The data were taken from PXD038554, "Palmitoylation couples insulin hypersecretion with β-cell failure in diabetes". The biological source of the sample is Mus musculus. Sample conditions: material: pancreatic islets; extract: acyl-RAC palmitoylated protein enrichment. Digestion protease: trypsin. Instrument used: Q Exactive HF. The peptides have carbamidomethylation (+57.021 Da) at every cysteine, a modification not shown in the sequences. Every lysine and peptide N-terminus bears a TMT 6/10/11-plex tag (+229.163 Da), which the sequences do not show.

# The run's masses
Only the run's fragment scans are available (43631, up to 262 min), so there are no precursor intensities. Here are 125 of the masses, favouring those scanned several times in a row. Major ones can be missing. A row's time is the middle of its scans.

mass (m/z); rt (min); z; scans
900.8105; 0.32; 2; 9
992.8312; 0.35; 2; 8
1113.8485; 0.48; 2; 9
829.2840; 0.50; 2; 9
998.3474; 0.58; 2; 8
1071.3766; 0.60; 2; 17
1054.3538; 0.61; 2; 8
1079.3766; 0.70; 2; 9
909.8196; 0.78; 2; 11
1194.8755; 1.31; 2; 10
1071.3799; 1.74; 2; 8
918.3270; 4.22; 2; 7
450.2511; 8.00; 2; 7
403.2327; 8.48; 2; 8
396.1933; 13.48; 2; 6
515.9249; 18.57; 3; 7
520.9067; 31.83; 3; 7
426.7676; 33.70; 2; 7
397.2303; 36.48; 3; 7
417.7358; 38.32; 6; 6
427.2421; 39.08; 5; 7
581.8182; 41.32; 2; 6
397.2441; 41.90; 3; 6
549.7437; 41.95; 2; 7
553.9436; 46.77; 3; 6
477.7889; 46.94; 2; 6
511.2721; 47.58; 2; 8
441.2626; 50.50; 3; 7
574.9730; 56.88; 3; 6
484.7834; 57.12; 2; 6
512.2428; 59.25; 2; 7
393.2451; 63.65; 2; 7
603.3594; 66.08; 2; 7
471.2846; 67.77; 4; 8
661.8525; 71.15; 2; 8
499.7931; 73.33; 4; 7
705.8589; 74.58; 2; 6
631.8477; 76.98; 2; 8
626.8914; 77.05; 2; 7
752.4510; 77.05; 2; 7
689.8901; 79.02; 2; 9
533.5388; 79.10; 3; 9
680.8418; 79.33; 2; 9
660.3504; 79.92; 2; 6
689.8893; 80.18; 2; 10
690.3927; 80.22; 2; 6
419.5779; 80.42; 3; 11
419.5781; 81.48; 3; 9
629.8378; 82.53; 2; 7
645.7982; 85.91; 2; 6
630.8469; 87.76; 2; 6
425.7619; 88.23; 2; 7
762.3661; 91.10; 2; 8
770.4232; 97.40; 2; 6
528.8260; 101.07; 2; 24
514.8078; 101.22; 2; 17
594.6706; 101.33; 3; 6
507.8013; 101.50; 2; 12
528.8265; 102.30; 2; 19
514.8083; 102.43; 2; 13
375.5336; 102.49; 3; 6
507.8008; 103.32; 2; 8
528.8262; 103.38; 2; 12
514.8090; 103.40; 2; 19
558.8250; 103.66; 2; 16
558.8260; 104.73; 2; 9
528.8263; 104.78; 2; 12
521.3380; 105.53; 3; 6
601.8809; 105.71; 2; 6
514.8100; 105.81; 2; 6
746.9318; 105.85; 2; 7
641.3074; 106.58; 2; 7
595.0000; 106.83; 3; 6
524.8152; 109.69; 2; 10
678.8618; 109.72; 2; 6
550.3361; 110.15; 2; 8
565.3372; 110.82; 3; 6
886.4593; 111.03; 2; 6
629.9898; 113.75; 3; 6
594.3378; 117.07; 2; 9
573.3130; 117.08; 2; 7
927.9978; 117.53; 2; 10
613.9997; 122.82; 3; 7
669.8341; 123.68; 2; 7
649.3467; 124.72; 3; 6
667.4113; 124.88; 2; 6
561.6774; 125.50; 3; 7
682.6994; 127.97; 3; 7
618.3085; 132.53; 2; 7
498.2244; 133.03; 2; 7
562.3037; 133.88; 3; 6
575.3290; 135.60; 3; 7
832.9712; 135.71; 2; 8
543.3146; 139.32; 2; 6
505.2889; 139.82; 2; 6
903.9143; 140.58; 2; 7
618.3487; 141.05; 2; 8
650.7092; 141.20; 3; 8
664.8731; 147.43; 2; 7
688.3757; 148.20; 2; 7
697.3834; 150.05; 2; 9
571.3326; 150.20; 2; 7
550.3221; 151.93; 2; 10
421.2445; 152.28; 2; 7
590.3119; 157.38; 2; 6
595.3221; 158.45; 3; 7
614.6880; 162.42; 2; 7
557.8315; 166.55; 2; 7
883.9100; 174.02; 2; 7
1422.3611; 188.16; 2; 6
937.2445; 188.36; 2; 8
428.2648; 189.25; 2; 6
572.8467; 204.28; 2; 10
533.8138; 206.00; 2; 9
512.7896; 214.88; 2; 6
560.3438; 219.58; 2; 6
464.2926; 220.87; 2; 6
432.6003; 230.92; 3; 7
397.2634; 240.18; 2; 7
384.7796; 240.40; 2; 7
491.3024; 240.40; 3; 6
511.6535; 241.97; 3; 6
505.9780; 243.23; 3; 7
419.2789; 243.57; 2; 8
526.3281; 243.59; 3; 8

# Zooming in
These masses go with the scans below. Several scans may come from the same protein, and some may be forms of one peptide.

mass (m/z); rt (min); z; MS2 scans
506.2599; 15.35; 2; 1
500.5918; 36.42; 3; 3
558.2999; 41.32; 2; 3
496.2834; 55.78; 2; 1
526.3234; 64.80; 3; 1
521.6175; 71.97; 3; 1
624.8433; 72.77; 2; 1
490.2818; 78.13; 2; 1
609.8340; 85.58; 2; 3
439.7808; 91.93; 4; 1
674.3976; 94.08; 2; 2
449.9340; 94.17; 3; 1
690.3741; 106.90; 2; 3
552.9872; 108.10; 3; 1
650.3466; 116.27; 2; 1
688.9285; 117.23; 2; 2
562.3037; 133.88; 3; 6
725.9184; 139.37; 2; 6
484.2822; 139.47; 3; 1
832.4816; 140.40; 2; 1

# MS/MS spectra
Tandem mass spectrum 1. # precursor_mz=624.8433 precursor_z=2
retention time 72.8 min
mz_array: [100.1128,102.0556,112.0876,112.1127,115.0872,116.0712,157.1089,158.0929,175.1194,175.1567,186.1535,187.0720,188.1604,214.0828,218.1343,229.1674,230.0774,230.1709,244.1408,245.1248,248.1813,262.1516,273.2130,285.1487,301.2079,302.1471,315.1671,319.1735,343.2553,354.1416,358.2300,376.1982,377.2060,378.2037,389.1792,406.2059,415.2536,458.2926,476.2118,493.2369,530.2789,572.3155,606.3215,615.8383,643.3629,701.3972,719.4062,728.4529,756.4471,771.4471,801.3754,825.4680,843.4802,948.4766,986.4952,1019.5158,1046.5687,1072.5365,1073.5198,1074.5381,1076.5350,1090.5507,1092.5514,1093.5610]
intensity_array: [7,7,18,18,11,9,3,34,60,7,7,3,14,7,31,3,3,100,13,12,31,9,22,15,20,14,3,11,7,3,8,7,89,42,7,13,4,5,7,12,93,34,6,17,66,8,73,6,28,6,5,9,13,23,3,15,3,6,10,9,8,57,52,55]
Peptide matches:
* AGGDLLSSGSR - 0.99
Interpreted peaks: 230.1709 intact tag, 530.2789 b(4), 719.4062 y(7), 643.3629 b(5), 175.1194 y(1), 158.0929 y(1)-NH3, 756.4471 b(6), 948.4766 y(10), 273.2130 a(1), 301.2079 b(1), 112.0876 R-NH3 immonium, 615.8383 precursor-H2O(2+), 302.1471 y(3)-NH3, 843.4802 b(7), 244.1408 y(2)-H2O, 406.2059 y(4), 245.1248 y(2)-NH3, 493.2369 y(5), 319.1735 y(3), 262.1516 y(2), 825.4680 b(7)-H2O, 358.2300 b(2), 701.3972 y(7)-H2O, 476.2118 y(5)-NH3, 389.1792 y(4)-NH3, 606.3215 y(6), 728.4529 a(6), 415.2536 b(3), 230.0774 internal-GGD, 157.1089 y(1)-H2O

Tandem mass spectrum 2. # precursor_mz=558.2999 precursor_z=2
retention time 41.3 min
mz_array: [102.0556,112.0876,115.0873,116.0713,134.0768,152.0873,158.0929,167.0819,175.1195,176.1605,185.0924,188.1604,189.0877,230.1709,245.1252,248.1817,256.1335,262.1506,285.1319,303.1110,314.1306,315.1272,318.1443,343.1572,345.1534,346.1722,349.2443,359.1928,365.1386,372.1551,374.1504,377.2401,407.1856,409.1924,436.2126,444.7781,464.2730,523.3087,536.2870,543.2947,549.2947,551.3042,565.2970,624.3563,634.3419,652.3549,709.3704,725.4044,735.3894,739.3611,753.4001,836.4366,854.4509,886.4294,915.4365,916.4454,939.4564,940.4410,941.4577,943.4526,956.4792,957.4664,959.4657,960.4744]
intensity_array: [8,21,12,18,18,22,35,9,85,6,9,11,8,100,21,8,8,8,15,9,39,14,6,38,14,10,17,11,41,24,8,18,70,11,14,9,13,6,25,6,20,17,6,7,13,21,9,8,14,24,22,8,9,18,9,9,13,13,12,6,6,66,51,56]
Peptide matches:
* FSSTTTSR - 0.99
Interpreted peaks: 230.1709 intact tag, 175.1195 y(1), 158.0929 y(1)-NH3, 739.3611 y(7), 753.4001 b(5), 245.1252 y(2)-NH3, 112.0876 R-NH3 immonium, 652.3549 b(4), 549.2947 precursor-H2O(2+), 377.2401 b(1), 551.3042 b(3), 349.2443 a(1), 735.3894 b(5)-H2O, 464.2730 b(2), 634.3419 b(4)-H2O, 346.1722 y(3)-NH3, 854.4509 b(6), 836.4366 b(6)-H2O, 262.1506 y(2), 725.4044 a(5), 624.3563 a(4), 565.2970 y(5), 523.3087 a(3)

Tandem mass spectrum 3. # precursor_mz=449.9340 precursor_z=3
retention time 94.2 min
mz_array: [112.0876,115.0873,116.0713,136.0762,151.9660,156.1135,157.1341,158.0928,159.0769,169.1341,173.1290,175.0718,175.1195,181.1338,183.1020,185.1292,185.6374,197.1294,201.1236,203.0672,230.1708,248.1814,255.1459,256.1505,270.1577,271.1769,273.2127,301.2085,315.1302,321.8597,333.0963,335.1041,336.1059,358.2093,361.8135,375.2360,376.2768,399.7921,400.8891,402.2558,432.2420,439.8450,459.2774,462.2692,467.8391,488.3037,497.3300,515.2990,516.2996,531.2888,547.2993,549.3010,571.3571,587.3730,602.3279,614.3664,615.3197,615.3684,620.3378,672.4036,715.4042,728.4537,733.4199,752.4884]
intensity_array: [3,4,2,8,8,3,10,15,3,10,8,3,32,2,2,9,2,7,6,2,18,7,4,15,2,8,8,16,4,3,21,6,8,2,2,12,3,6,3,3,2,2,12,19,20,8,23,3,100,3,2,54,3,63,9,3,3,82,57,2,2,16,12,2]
Peptide matches:
* ATGGVLASSSLR - 0.99
Interpreted peaks: 516.2996 b(4), 615.3684 b(5), 587.3730 a(5), 620.3378 y(6), 549.3010 y(5), 175.1195 y(1), 462.2692 y(4), 230.1708 intact tag, 301.2085 b(1), 728.4537 b(6), 158.0928 y(1)-NH3, 459.2774 b(3), 733.4199 y(7), 375.2360 y(3), 157.1341 internal-LA-CO, 185.1292 internal-LA, 602.3279 y(6)-H2O, 488.3037 a(4), 273.2127 a(1), 173.1290 internal-SL-CO, 271.1769 y(2)-NH3, 201.1236 internal-SL, 402.2558 b(2), 112.0876 R-NH3 immonium, 175.0718 internal-SS, 159.0769 internal-TG, 531.2888 y(5)-H2O, 358.2093 y(3)-NH3

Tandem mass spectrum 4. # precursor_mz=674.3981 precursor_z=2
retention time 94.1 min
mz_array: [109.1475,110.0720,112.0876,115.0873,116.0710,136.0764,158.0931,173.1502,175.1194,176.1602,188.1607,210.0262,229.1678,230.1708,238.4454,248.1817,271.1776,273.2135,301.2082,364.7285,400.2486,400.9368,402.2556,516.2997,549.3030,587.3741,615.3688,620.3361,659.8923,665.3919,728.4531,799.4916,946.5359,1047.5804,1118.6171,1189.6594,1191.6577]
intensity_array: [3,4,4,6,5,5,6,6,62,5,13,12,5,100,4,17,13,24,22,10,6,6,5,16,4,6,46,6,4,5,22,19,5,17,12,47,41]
Same neutral mass as scan 3, in a different charge state and at about the same time. Recurring here: scan 3's b(1), b(2), b(4), b(5), b(6), y(1), y(5) and y(6).
Peptide matches:
* ATGGVLASSSLR - 0.99
Interpreted peaks: 230.1708 intact tag, 175.1194 y(1), 615.3688 b(5), 273.2135 a(1), 301.2082 b(1), 728.4531 b(6), 799.4916 b(7), 1047.5804 y(11), 516.2997 b(4), 271.1776 y(2)-NH3, 158.0931 y(1)-NH3, 620.3361 y(6), 587.3741 a(5), 665.3919 precursor-H2O(2+), 402.2556 b(2), 946.5359 y(10), 112.0876 R-NH3 immonium, 549.3030 y(5)

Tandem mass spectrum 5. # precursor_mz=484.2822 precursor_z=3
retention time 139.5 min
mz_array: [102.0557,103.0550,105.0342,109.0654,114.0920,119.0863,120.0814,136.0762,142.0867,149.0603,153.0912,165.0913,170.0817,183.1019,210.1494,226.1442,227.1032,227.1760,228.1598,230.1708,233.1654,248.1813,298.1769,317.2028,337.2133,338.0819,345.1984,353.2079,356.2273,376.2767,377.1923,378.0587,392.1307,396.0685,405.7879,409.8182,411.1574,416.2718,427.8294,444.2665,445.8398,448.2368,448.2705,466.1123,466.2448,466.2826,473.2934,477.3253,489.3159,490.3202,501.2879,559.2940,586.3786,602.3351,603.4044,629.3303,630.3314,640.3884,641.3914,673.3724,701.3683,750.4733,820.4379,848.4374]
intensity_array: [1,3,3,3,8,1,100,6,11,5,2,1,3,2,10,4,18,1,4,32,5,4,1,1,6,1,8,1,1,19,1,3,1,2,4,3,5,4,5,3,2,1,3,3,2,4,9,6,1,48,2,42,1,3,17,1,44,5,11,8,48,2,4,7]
Peptide matches:
* DVDAAFLNK - 0.99
Interpreted peaks: 120.0814 F immonium, 490.3202 y(2), 701.3683 b(5), 630.3314 b(4), 559.2940 b(3), 230.1708 intact tag, 376.2767 y(1), 603.4044 y(3), 473.2934 y(2)-NH3, 673.3724 a(5), 345.1984 b(1), 848.4374 b(6), 820.4379 a(6), 416.2718 a(2), 444.2665 b(2), 602.3351 a(4), 750.4733 y(4), 317.2028 a(1), 586.3786 y(3)-NH3

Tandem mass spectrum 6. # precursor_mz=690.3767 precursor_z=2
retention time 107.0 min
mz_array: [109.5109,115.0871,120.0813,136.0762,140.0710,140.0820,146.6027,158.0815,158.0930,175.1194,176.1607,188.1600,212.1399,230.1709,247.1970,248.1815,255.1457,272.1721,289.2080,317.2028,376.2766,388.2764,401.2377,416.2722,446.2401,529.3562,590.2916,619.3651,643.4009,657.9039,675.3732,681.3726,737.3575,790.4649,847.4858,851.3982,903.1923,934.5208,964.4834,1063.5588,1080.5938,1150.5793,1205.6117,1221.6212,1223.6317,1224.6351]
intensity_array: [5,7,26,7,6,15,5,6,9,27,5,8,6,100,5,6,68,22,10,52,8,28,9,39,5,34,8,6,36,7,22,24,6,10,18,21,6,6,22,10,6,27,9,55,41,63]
Peptide matches:
* SVINFGSSSPR - 0.99
Interpreted peaks: 230.1709 intact tag, 255.1457 y(2)-NH3, 317.2028 b(1), 416.2722 b(2), 643.4009 b(4), 529.3562 b(3), 388.2764 a(2), 175.1194 y(1), 120.0813 F immonium, 681.3726 precursor-H2O(2+), 964.4834 y(9), 272.1721 y(2), 851.3982 y(8), 847.4858 b(6), 289.2080 a(1), 1063.5588 y(10), 790.4649 b(5), 158.0930 y(1)-NH3, 590.2916 y(6), 934.5208 b(7), 737.3575 y(7), 446.2401 y(4)

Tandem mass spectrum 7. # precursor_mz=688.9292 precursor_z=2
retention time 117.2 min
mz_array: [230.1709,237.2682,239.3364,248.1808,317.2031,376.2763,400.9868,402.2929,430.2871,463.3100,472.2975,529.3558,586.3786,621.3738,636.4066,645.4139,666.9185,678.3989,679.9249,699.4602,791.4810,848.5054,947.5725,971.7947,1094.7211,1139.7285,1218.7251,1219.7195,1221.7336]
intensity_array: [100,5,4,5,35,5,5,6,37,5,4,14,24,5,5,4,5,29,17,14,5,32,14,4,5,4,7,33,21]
Peptide matches:
* SLVGLGGTKS - 0.99
Interpreted peaks: 230.1709 intact tag, 430.2871 b(2), 317.2031 b(1), 848.5054 y(7), 678.3989 y(5), 586.3786 b(4), 679.9249 precursor-H2O(2+), 947.5725 y(8), 529.3558 b(3), 699.4602 b(5), 402.2929 a(2), 463.3100 y(2), 636.4066 b(9)(2+), 791.4810 y(6), 621.3738 y(4)

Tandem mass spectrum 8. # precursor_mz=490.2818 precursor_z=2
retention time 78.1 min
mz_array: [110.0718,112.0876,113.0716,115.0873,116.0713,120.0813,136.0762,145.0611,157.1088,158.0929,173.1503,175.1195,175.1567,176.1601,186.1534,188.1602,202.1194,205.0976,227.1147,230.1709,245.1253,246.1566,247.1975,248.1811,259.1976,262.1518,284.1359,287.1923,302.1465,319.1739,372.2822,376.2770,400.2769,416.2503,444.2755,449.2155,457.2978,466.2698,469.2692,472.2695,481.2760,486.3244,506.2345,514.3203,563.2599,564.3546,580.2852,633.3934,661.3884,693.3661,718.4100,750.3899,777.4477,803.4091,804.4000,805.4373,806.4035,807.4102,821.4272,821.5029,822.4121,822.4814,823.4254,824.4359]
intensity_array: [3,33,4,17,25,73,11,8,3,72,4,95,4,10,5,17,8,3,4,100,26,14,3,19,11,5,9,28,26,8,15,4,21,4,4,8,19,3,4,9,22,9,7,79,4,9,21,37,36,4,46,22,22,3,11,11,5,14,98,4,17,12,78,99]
Peptide matches:
* GLGGFGSR - 0.99
Interpreted peaks: 230.1709 intact tag, 175.1195 y(1), 514.3203 b(4), 120.0813 F immonium, 158.0929 y(1)-NH3, 718.4100 b(6), 633.3934 a(5), 661.3884 b(5), 112.0876 R-NH3 immonium, 287.1923 b(1), 302.1465 y(3)-NH3, 245.1253 y(2)-NH3, 777.4477 a(7), 481.2760 precursor-H2O(2+), 580.2852 y(6), 400.2769 b(2), 457.2978 b(3), 372.2822 a(2), 805.4373 b(7), 259.1976 a(1), 486.3244 a(4), 449.2155 y(4)-NH3, 319.1739 y(3), 145.0611 internal-GS, 506.2345 y(5)-NH3, 262.1518 y(2), 563.2599 y(6)-NH3, 693.3661 y(7), 157.1088 y(1)-H2O, 205.0976 internal-GF

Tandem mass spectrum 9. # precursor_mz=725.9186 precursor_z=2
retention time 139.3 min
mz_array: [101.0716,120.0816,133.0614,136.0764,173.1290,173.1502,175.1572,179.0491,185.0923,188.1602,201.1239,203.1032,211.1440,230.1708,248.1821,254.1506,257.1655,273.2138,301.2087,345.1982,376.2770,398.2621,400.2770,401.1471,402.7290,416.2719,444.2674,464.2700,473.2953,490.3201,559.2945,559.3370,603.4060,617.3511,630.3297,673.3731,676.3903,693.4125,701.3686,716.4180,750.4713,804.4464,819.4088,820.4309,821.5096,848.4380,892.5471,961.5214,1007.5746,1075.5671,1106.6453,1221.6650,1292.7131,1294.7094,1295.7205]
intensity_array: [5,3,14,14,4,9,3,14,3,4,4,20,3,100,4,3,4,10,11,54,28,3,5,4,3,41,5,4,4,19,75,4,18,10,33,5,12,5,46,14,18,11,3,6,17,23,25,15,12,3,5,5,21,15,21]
Same neutral mass as scan 5, at another charge and at about the same time. Recurring here: that scan's b(3), b(4), b(5), b(6), y(1), y(2), y(3) and y(4).
Peptide matches:
* DVDAAFLNK - 0.99
Interpreted peaks: 230.1708 intact tag, 559.2945 b(3), 345.1982 b(1), 701.3686 b(5), 416.2719 a(2), 630.3297 b(4), 376.2770 y(1), 892.5471 y(6), 848.4380 b(6), 490.3201 y(2), 750.4713 y(4), 603.4060 y(3), 821.5096 y(5), 961.5214 b(7), 1007.5746 y(7), 1106.6453 y(8), 444.2674 b(2), 673.3731 a(5), 473.2953 y(2)-NH3, 120.0816 F immonium, 1075.5671 b(8)

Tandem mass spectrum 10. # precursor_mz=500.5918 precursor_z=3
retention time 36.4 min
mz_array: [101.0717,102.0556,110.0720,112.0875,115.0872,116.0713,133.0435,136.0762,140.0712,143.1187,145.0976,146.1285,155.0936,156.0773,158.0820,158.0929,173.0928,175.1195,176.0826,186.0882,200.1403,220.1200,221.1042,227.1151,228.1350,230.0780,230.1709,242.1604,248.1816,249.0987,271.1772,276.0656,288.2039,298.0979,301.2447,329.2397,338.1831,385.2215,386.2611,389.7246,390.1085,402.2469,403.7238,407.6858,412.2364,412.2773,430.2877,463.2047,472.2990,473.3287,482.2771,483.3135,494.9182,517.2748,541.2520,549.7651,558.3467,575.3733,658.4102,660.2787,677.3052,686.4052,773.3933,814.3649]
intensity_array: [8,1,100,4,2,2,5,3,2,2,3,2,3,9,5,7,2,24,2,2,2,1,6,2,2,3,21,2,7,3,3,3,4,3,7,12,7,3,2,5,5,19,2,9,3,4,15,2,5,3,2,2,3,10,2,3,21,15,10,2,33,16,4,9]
Peptide matches:
* VTAGQHCDNLR - 0.99
Interpreted peaks: 110.0720 H immonium, 677.3052 y(5), 175.1195 y(1), 558.3467 b(4), 230.1709 intact tag, 402.2469 y(3), 686.4052 b(5), 430.2877 b(2), 329.2397 b(1), 517.2748 y(4), 658.4102 a(5), 407.6858 y(6)(2+), 814.3649 y(6), 101.0717 Q immonium, 301.2447 a(1), 158.0929 y(1)-NH3, 390.1085 internal-CDN, 133.0435 C(cam) immonium, 412.2773 b(2)-H2O, 112.0875 R-NH3 immonium, 288.2039 y(2), 494.9182 precursor-NH3(3+), 385.2215 y(3)-NH3, 276.0656 internal-CD, 298.0979 internal-HC, 473.3287 a(3), 549.7651 b(8)(2+), 145.0976 internal-TA-CO, 412.2364 b(6)(2+), 271.1772 y(2)-NH3, 230.0780 internal-DN, 660.2787 y(5)-NH3, 200.1403 internal-NL-CO, 403.7238 b(6)-NH3(2+), 483.3135 b(3)-H2O, 463.2047 y(7)-NH3(2+), 173.0928 internal-TA, 186.0882 internal-GQ, 228.1350 internal-NL, 541.2520 b(8)-NH3(2+)

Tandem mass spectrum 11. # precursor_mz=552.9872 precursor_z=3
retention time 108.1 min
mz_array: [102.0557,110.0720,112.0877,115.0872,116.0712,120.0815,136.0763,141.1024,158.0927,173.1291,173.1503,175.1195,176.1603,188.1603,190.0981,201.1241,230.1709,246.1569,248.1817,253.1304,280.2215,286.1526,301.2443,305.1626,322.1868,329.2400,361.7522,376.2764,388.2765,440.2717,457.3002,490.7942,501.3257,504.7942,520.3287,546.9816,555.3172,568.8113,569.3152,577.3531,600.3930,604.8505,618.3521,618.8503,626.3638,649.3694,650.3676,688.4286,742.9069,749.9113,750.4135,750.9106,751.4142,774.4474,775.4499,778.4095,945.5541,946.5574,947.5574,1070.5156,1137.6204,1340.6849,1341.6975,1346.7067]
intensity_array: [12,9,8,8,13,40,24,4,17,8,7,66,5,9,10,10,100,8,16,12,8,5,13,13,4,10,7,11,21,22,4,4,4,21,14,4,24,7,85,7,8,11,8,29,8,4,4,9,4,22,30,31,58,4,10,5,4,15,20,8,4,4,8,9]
Peptide matches:
* KYEEEVVFR - 0.99
Interpreted peaks: 230.1709 intact tag, 569.3152 b(5)(2+), 175.1195 y(1), 120.0815 F immonium, 618.8503 b(6)(2+), 136.0763 Y immonium, 440.2717 b(3)(2+), 504.7942 b(4)(2+), 158.0927 y(1)-NH3, 520.3287 y(4), 305.1626 y(2)-NH3, 102.0557 E immonium, 112.0877 R-NH3 immonium, 1070.5156 y(8), 778.4095 y(6), 1137.6204 b(5), 546.9816 precursor-H2O(3+), 649.3694 y(5), 322.1868 y(2)

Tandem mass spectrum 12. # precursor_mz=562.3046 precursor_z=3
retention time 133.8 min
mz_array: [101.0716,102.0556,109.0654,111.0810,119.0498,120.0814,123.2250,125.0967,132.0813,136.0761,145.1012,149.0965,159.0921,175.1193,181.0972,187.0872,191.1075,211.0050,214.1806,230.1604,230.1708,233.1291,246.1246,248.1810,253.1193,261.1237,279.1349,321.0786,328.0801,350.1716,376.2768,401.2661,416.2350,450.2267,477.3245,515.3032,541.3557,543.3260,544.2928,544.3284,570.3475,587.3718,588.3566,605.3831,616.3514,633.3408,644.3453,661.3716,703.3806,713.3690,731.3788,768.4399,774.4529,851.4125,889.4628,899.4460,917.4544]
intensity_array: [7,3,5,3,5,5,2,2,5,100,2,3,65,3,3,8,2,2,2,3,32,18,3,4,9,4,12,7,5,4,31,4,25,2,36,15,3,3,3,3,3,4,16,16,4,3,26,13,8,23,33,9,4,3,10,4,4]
Peptide matches:
* ADVESWYQTK - 0.99
Interpreted peaks: 136.0761 Y immonium, 159.0921 W immonium, 477.3245 y(2), 731.3788 b(5), 230.1708 intact tag, 376.2768 y(1), 644.3453 b(4), 416.2350 b(2), 713.3690 b(5)-H2O, 588.3566 y(3)-NH3, 605.3831 y(3), 515.3032 b(3), 889.4628 a(6), 768.4399 y(4), 703.3806 a(5), 101.0716 Q immonium, 587.3718 y(3)-H2O, 899.4460 b(6)-H2O, 917.4544 b(6), 616.3514 a(4), 102.0556 E immonium, 230.1604 y(2)-H2O(2+)

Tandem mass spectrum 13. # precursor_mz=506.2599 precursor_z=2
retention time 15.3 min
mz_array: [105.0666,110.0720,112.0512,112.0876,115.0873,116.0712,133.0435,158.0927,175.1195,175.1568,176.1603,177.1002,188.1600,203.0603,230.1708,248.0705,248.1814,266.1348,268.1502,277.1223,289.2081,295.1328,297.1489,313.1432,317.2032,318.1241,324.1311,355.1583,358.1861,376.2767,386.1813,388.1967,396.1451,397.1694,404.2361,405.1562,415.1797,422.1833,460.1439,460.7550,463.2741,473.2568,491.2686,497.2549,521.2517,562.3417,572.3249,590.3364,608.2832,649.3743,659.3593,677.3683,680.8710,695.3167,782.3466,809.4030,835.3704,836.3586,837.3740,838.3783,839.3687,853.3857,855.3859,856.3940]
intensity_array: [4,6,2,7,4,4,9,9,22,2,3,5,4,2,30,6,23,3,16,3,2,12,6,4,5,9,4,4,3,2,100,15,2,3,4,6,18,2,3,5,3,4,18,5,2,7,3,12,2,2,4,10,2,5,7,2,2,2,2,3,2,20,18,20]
Peptide matches:
* SSSVSCR - 0.99
Interpreted peaks: 230.1708 intact tag, 175.1195 y(1), 491.2686 b(3), 590.3364 b(4), 677.3683 b(5), 158.0927 y(1)-NH3, 318.1241 y(2)-NH3, 133.0435 C(cam) immonium, 562.3417 a(4), 112.0876 R-NH3 immonium, 405.1562 y(3)-NH3, 695.3167 y(6), 497.2549 precursor-H2O(2+), 317.2032 b(1), 404.2361 b(2), 659.3593 b(5)-H2O, 473.2568 b(3)-H2O, 463.2741 a(3), 572.3249 b(4)-H2O, 649.3743 a(5), 289.2081 a(1), 608.2832 y(5), 521.2517 y(4), 422.1833 y(3)

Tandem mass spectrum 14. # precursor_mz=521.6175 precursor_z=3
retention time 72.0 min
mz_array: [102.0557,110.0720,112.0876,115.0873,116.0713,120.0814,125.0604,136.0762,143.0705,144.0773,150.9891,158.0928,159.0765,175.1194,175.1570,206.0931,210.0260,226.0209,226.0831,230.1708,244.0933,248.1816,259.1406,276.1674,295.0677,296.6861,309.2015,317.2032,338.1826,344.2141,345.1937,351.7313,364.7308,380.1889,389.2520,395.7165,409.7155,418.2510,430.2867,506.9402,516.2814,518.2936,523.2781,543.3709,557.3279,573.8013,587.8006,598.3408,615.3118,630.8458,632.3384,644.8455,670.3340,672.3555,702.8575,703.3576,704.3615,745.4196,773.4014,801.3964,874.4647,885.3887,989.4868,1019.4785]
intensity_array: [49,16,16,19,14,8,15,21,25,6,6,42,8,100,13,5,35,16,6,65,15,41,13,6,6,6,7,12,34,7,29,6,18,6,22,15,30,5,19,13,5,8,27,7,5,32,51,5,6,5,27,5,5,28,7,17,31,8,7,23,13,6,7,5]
Peptide matches:
* STRDEINELTR - 0.99
Interpreted peaks: 175.1194 y(1), 230.1708 intact tag, 587.8006 b(8)(2+), 102.0557 E immonium, 158.0928 y(1)-NH3, 409.7155 b(5)(2+), 345.1937 b(4)(2+), 672.3555 b(4)-NH3, 632.3384 y(5), 523.2781 b(7)(2+), 801.3964 b(5)-NH3, 389.2520 y(3), 112.0876 R-NH3 immonium, 244.0933 internal-NE, 259.1406 y(2)-NH3, 874.4647 y(7), 317.2032 b(1), 518.2936 y(4), 745.4196 y(6), 989.4868 y(8), 615.3118 y(5)-NH3, 226.0831 internal-NE-H2O, 276.1674 y(2), 557.3279 b(3)-NH3, 418.2510 b(2)

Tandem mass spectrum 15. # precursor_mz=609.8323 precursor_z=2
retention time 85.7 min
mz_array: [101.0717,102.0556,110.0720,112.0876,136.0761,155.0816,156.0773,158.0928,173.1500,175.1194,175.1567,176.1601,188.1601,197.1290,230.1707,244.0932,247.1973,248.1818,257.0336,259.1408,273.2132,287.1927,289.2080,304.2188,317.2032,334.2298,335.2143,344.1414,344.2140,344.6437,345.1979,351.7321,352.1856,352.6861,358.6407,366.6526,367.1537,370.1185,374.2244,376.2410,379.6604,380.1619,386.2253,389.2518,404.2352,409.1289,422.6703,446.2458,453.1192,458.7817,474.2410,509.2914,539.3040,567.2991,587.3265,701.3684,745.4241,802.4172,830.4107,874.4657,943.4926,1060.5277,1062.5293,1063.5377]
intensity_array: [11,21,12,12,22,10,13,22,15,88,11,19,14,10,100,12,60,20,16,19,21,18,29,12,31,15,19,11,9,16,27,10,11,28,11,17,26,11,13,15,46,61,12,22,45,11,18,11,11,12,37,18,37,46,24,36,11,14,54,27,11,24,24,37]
Relative to scan 14, this peptide measures about 344.18 Da lighter. Shared peaks include that scan's y(1), y(3), y(6) and y(7).
Peptide matches:
* DEINELTR - 0.99
Interpreted peaks: 230.1707 intact tag, 175.1194 y(1), 830.4107 b(5), 474.2410 b(2), 701.3684 b(4), 317.2032 a(1), 345.1979 b(1), 874.4657 y(7), 587.3265 b(3), 389.2518 y(3), 158.0928 y(1)-NH3, 102.0556 E immonium, 259.1408 y(2)-NH3, 802.4172 a(5), 112.0876 R-NH3 immonium, 446.2458 a(2), 745.4241 y(6), 943.4926 b(6)

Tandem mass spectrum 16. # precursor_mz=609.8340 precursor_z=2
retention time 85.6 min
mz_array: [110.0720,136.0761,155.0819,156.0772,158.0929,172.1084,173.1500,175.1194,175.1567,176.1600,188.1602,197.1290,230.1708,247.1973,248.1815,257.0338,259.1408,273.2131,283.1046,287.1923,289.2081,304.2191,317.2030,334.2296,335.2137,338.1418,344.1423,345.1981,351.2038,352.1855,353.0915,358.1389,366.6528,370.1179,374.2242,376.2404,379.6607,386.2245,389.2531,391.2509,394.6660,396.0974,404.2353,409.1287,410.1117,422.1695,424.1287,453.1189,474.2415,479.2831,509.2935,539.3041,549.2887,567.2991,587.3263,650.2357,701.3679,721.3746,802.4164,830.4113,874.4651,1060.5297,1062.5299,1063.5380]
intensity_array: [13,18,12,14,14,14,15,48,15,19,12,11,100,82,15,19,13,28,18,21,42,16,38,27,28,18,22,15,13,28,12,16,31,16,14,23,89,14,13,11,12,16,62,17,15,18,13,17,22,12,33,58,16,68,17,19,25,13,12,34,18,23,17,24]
Same precursor as scan 15 and at about the same time. Recurring here: that scan's b(1), b(2), b(3), b(4), b(5), y(1), y(3) and y(7).
Peptide matches:
* DEINELTR - 0.98
Interpreted peaks: 230.1708 intact tag, 175.1194 y(1), 317.2030 a(1), 830.4113 b(5), 701.3679 b(4), 474.2415 b(2), 874.4651 y(7), 587.3263 b(3), 345.1981 b(1), 158.0929 y(1)-NH3, 259.1408 y(2)-NH3, 389.2531 y(3), 802.4164 a(5)

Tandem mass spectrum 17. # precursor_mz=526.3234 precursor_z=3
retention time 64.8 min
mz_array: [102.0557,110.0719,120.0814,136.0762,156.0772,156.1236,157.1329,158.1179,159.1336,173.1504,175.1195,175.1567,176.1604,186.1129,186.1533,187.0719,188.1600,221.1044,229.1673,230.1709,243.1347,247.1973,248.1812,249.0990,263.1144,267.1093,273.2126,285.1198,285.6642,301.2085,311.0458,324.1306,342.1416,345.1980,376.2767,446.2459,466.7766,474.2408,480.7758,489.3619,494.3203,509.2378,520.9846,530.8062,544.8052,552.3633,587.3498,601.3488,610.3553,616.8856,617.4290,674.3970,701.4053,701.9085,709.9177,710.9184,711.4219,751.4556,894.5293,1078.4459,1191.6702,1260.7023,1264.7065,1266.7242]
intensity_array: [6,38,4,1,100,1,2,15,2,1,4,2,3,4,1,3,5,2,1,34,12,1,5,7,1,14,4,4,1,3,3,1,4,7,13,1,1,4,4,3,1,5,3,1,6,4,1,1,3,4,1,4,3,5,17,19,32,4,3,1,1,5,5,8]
Peptide matches:
* DEKEQIK - 0.90
Interpreted peaks: 230.1709 intact tag, 376.2767 y(1), 345.1980 b(1), 544.8052 b(5)(2+), 102.0557 E immonium, 616.8856 y(6)(2+), 552.3633 y(5)(2+), 474.2408 b(2), 480.7758 b(4)(2+), 489.3619 y(2), 601.3488 b(6)(2+), 446.2459 a(2)

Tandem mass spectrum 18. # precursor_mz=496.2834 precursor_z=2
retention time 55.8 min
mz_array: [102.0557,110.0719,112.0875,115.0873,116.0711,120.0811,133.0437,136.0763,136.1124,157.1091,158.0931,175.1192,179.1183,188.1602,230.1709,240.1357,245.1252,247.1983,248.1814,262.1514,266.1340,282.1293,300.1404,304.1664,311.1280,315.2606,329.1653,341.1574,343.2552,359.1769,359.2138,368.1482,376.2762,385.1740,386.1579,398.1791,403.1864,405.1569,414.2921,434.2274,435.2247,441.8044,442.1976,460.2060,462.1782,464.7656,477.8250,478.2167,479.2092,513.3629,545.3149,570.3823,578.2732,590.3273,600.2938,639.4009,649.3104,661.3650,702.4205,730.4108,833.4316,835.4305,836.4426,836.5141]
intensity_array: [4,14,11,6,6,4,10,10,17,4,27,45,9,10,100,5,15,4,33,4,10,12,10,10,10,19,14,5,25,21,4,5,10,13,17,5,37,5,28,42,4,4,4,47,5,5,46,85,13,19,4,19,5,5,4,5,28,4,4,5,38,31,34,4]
Peptide matches:
* IAVGCSR - 0.99
Interpreted peaks: 230.1709 intact tag, 175.1192 y(1), 414.2921 b(2), 649.3104 y(6), 158.0931 y(1)-NH3, 343.2552 b(1), 513.3629 b(3), 315.2606 a(1), 570.3823 b(4), 245.1252 y(2)-NH3, 479.2092 y(4), 112.0875 R-NH3 immonium, 133.0437 C(cam) immonium, 405.1569 y(3)-NH3, 578.2732 y(5), 462.1782 y(4)-NH3, 730.4108 b(5), 702.4205 a(5), 262.1514 y(2), 157.1091 y(1)-H2O

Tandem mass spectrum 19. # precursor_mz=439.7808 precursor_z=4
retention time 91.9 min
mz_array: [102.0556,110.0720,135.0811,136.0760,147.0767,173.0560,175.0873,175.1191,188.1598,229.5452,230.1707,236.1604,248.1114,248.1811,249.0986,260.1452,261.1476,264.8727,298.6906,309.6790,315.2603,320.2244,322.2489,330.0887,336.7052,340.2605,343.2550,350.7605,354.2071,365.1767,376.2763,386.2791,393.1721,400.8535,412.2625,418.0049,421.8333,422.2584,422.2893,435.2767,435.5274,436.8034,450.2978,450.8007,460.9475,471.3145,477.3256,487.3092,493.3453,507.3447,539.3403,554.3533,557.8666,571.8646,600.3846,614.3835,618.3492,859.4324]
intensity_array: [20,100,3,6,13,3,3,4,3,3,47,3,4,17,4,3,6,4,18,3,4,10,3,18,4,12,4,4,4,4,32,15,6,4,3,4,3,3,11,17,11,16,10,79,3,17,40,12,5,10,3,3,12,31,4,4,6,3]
Peptide matches:
* LKAEIEHTK - 0.99
Interpreted peaks: 110.0720 H immonium, 450.8007 b(4)(2+), 230.1707 intact tag, 477.3256 y(2), 376.2763 y(1), 571.8646 b(6)(2+), 102.0556 E immonium, 298.6906 y(3)-H2O(2+), 435.2767 precursor-H2O(4+), 386.2791 b(3)(2+), 435.5274 precursor-NH3(4+), 507.3447 b(5)(2+), 614.3835 y(3), 350.7605 b(2)(2+), 343.2550 b(1), 315.2603 a(1), 460.9475 b(8)(3+)

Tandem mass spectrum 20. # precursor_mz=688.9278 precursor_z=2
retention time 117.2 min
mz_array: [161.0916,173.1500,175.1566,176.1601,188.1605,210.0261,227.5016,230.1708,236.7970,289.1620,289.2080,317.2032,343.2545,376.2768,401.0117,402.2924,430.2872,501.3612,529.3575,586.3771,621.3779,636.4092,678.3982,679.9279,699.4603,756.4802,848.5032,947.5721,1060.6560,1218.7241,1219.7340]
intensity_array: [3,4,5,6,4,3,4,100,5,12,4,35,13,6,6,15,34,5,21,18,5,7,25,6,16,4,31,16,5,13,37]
Same precursor as scan 7 and at about the same time. The peaks in common include scan 7's b(3), b(4), b(5), b(9)(2+), y(4), y(5), y(7) and y(8).
Peptide matches:
* SLVGLGGTKS - 0.99
Interpreted peaks: 230.1708 intact tag, 317.2032 b(1), 430.2872 b(2), 848.5032 y(7), 678.3982 y(5), 529.3575 b(3), 586.3771 b(4), 699.4603 b(5), 947.5721 y(8), 402.2924 a(2), 636.4092 b(9)(2+), 679.9279 precursor-H2O(2+), 1060.6560 y(9), 621.3779 y(4), 501.3612 a(3), 756.4802 b(6), 289.2080 a(1)

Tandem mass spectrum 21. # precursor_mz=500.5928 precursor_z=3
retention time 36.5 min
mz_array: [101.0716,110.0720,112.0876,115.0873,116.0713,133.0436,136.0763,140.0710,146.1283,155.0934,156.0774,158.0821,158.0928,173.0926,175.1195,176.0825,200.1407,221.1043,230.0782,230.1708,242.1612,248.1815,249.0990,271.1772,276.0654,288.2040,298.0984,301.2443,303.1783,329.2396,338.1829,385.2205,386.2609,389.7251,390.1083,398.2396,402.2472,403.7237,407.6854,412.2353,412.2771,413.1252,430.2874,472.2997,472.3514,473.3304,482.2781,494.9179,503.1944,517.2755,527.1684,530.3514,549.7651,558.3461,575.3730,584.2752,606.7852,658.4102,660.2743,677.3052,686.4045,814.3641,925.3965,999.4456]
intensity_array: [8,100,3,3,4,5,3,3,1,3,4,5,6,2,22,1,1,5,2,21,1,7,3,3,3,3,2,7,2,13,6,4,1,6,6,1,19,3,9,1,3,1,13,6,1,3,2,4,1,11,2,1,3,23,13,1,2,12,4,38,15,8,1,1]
Same precursor as scan 10 and at about the same time. Shared peaks include scan 10's b(8)(2+), y(1), y(2), y(3), y(4), y(5), y(6) and y(6)(2+).
Peptide matches:
* VTAGQHCDNLR - 0.99
Interpreted peaks: 110.0720 H immonium, 677.3052 y(5), 558.3461 b(4), 175.1195 y(1), 230.1708 intact tag, 402.2472 y(3), 686.4045 b(5), 430.2874 b(2), 329.2396 b(1), 658.4102 a(5), 517.2755 y(4), 407.6854 y(6)(2+), 101.0716 Q immonium, 814.3641 y(6), 301.2443 a(1), 158.0928 y(1)-NH3, 390.1083 internal-CDN, 133.0436 C(cam) immonium, 660.2743 y(5)-NH3, 494.9179 precursor-NH3(3+), 385.2205 y(3)-NH3, 473.3304 a(3), 288.2040 y(2), 549.7651 b(8)(2+), 403.7237 b(6)-NH3(2+), 412.2771 b(2)-H2O, 112.0876 R-NH3 immonium, 271.1772 y(2)-NH3, 276.0654 internal-CD, 298.0984 internal-HC, 527.1684 internal-HCDN, 230.0782 internal-DN, 173.0926 internal-TA, 606.7852 b(9)(2+), 999.4456 y(8), 412.2353 b(6)(2+), 503.1944 internal-CDNL, 413.1252 internal-HCD, 530.3514 a(4), 925.3965 y(7)-NH3

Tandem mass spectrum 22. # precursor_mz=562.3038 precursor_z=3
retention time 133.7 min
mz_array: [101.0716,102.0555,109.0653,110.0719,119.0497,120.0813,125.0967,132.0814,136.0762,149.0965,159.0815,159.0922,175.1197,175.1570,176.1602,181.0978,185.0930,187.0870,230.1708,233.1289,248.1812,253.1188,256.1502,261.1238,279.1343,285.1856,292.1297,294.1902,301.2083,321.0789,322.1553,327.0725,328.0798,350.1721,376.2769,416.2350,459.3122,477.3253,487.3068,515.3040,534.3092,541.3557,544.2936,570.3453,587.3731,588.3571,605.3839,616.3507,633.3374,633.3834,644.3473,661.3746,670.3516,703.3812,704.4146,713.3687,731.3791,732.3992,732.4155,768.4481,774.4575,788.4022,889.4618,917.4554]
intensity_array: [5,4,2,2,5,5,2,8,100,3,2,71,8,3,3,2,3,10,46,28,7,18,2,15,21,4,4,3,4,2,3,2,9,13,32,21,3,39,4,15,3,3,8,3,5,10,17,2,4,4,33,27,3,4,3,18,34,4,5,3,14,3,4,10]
The same precursor as scan 12 and at about the same time. Recurring here: that scan's b(3), b(4), b(5), b(6), y(1), y(2), y(3) and y(4).
Peptide matches:
* ADVESWYQTK - 0.99
Interpreted peaks: 136.0762 Y immonium, 159.0922 W immonium, 230.1708 intact tag, 477.3253 y(2), 731.3791 b(5), 644.3473 b(4), 376.2769 y(1), 416.2350 b(2), 713.3687 b(5)-H2O, 605.3839 y(3), 515.3040 b(3), 588.3571 y(3)-NH3, 917.4554 b(6), 101.0716 Q immonium, 587.3731 y(3)-H2O, 703.3812 a(5), 301.2083 b(1), 487.3068 a(3), 102.0555 E immonium, 292.1297 internal-YQ, 889.4618 a(6), 294.1902 y(3)-H2O(2+), 459.3122 y(2)-H2O, 768.4481 y(4), 616.3507 a(4)

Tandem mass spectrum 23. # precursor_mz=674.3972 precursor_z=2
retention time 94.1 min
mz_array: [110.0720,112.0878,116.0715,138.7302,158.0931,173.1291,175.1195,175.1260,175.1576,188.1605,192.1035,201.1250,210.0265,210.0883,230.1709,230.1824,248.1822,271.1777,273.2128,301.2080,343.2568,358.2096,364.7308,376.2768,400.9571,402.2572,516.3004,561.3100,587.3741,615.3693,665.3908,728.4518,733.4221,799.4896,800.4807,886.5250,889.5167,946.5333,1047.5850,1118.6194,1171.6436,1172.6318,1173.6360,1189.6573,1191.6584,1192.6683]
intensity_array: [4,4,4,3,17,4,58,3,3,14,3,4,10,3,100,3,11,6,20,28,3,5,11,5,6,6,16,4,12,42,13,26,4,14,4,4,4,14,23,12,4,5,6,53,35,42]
The same neutral mass as scan 3, at another charge and at about the same time. Recurring here: scan 3's b(1), b(2), b(4), b(5), b(6), y(1) and y(7).
Peptide matches:
* ATGGVLASSSLR - 0.99
Interpreted peaks: 230.1709 intact tag, 175.1195 y(1), 615.3693 b(5), 301.2080 b(1), 728.4518 b(6), 1047.5850 y(11), 273.2128 a(1), 158.0931 y(1)-NH3, 516.3004 b(4), 799.4896 b(7), 946.5333 y(10), 665.3908 precursor-H2O(2+), 587.3741 a(5), 271.1777 y(2)-NH3, 402.2572 b(2), 358.2096 y(3)-NH3, 886.5250 b(8), 889.5167 y(9), 112.0878 R-NH3 immonium, 201.1250 internal-SL, 733.4221 y(7), 173.1291 internal-SL-CO

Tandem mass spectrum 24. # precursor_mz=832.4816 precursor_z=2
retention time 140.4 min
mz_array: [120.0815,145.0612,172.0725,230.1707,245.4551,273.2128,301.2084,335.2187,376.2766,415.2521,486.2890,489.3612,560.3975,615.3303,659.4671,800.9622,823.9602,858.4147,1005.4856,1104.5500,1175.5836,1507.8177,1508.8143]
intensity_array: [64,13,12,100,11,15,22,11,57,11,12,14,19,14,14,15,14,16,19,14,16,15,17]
Peptide matches:
* ANAENEFVALK - 0.99
Interpreted peaks: 230.1707 intact tag, 120.0815 F immonium, 376.2766 y(1), 301.2084 b(1), 1005.4856 b(7), 560.3975 y(3), 1175.5836 b(9), 858.4147 b(6), 273.2128 a(1), 659.4671 y(4), 823.9602 precursor-NH3(2+), 1104.5500 b(8), 489.3612 y(2), 615.3303 b(4), 486.2890 b(3), 415.2521 b(2)

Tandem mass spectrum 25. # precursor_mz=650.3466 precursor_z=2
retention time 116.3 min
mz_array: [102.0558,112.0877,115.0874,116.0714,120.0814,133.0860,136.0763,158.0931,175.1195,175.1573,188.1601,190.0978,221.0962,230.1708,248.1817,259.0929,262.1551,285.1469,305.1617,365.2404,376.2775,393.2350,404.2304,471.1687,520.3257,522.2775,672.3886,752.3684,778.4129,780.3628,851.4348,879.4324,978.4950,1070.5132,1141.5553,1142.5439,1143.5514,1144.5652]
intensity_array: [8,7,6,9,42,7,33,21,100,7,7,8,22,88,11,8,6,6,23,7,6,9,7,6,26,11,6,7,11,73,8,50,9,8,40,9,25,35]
Against scan 11, the neutral mass is about 357.26 Da lighter. Shared peaks include that scan's y(1), y(4) and y(6). Moved by the same mass: that scan's b(5) to 780.3628 (b(4) here).
Peptide matches:
* YEEEVVFR - 0.99
Interpreted peaks: 175.1195 y(1), 230.1708 intact tag, 780.3628 b(4), 879.4324 b(5), 120.0814 F immonium, 136.0763 Y immonium, 520.3257 y(4), 305.1617 y(2)-NH3, 158.0931 y(1)-NH3, 522.2775 b(2), 778.4129 y(6), 393.2350 b(1), 978.4950 b(6), 259.0929 internal-EE, 102.0558 E immonium, 851.4348 a(5), 752.3684 a(4), 404.2304 y(3)-NH3, 365.2404 a(1), 112.0877 R-NH3 immonium

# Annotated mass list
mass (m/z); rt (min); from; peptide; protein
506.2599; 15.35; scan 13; SSSVSCR; Krt84 (or a close relative), a contaminant
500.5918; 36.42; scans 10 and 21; VTAGQHCDNLR; Krt84 (or a close relative), a contaminant
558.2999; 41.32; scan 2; FSSTTTSR; Krt84 (or a close relative), a contaminant
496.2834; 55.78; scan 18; IAVGCSR; Krt84 (or a close relative), a contaminant
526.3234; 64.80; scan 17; DEKEQIK; Krt84 (or a close relative), a contaminant
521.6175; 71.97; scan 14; STRDEINELTR; Krt84 (or a close relative), a contaminant
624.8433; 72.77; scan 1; AGGDLLSSGSR; Krt84 (or a close relative), a contaminant
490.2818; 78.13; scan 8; GLGGFGSR; Krt84 (or a close relative), a contaminant
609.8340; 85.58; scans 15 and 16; DEINELTR; Krt84 (or a close relative), a contaminant
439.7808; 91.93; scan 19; LKAEIEHTK; Krt84 (or a close relative), a contaminant
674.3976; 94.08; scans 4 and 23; ATGGVLASSSLR; Krt84 (or a close relative), a contaminant
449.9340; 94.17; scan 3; ATGGVLASSSLR; Krt84 (or a close relative), a contaminant
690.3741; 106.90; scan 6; SVINFGSSSPR; Krt84 (or a close relative), a contaminant
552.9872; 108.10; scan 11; KYEEEVVFR; Krt84 (or a close relative), a contaminant
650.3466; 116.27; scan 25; YEEEVVFR; Krt84 (or a close relative), a contaminant
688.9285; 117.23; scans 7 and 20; SLVGLGGTKS; -
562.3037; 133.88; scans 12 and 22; ADVESWYQTK; Krt84 (or a close relative), a contaminant
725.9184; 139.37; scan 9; DVDAAFLNK; Krt84 (or a close relative), a contaminant
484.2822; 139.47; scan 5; DVDAAFLNK; Krt84 (or a close relative), a contaminant
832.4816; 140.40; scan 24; ANAENEFVALK; Krt84 (or a close relative), a contaminant

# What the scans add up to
- Scans 1, 2, 3, 4, 5, 6, 8, 9, 10, 11, 12, 13, 14, 15, 16, 17, 18, 19, 21, 22, 23, 24 and 25: 17 peptides of Keratin, type II cuticular Hb4 (Krt84, Q99M73), a common contaminant. These scans cover residues 33-39, 46-71, 172-178, 260-279, 281-289, 358-367, 373-394, 399-407, 530-552 and 592-599 of its 603 residues. 1 of the peptides could also come from a close relative.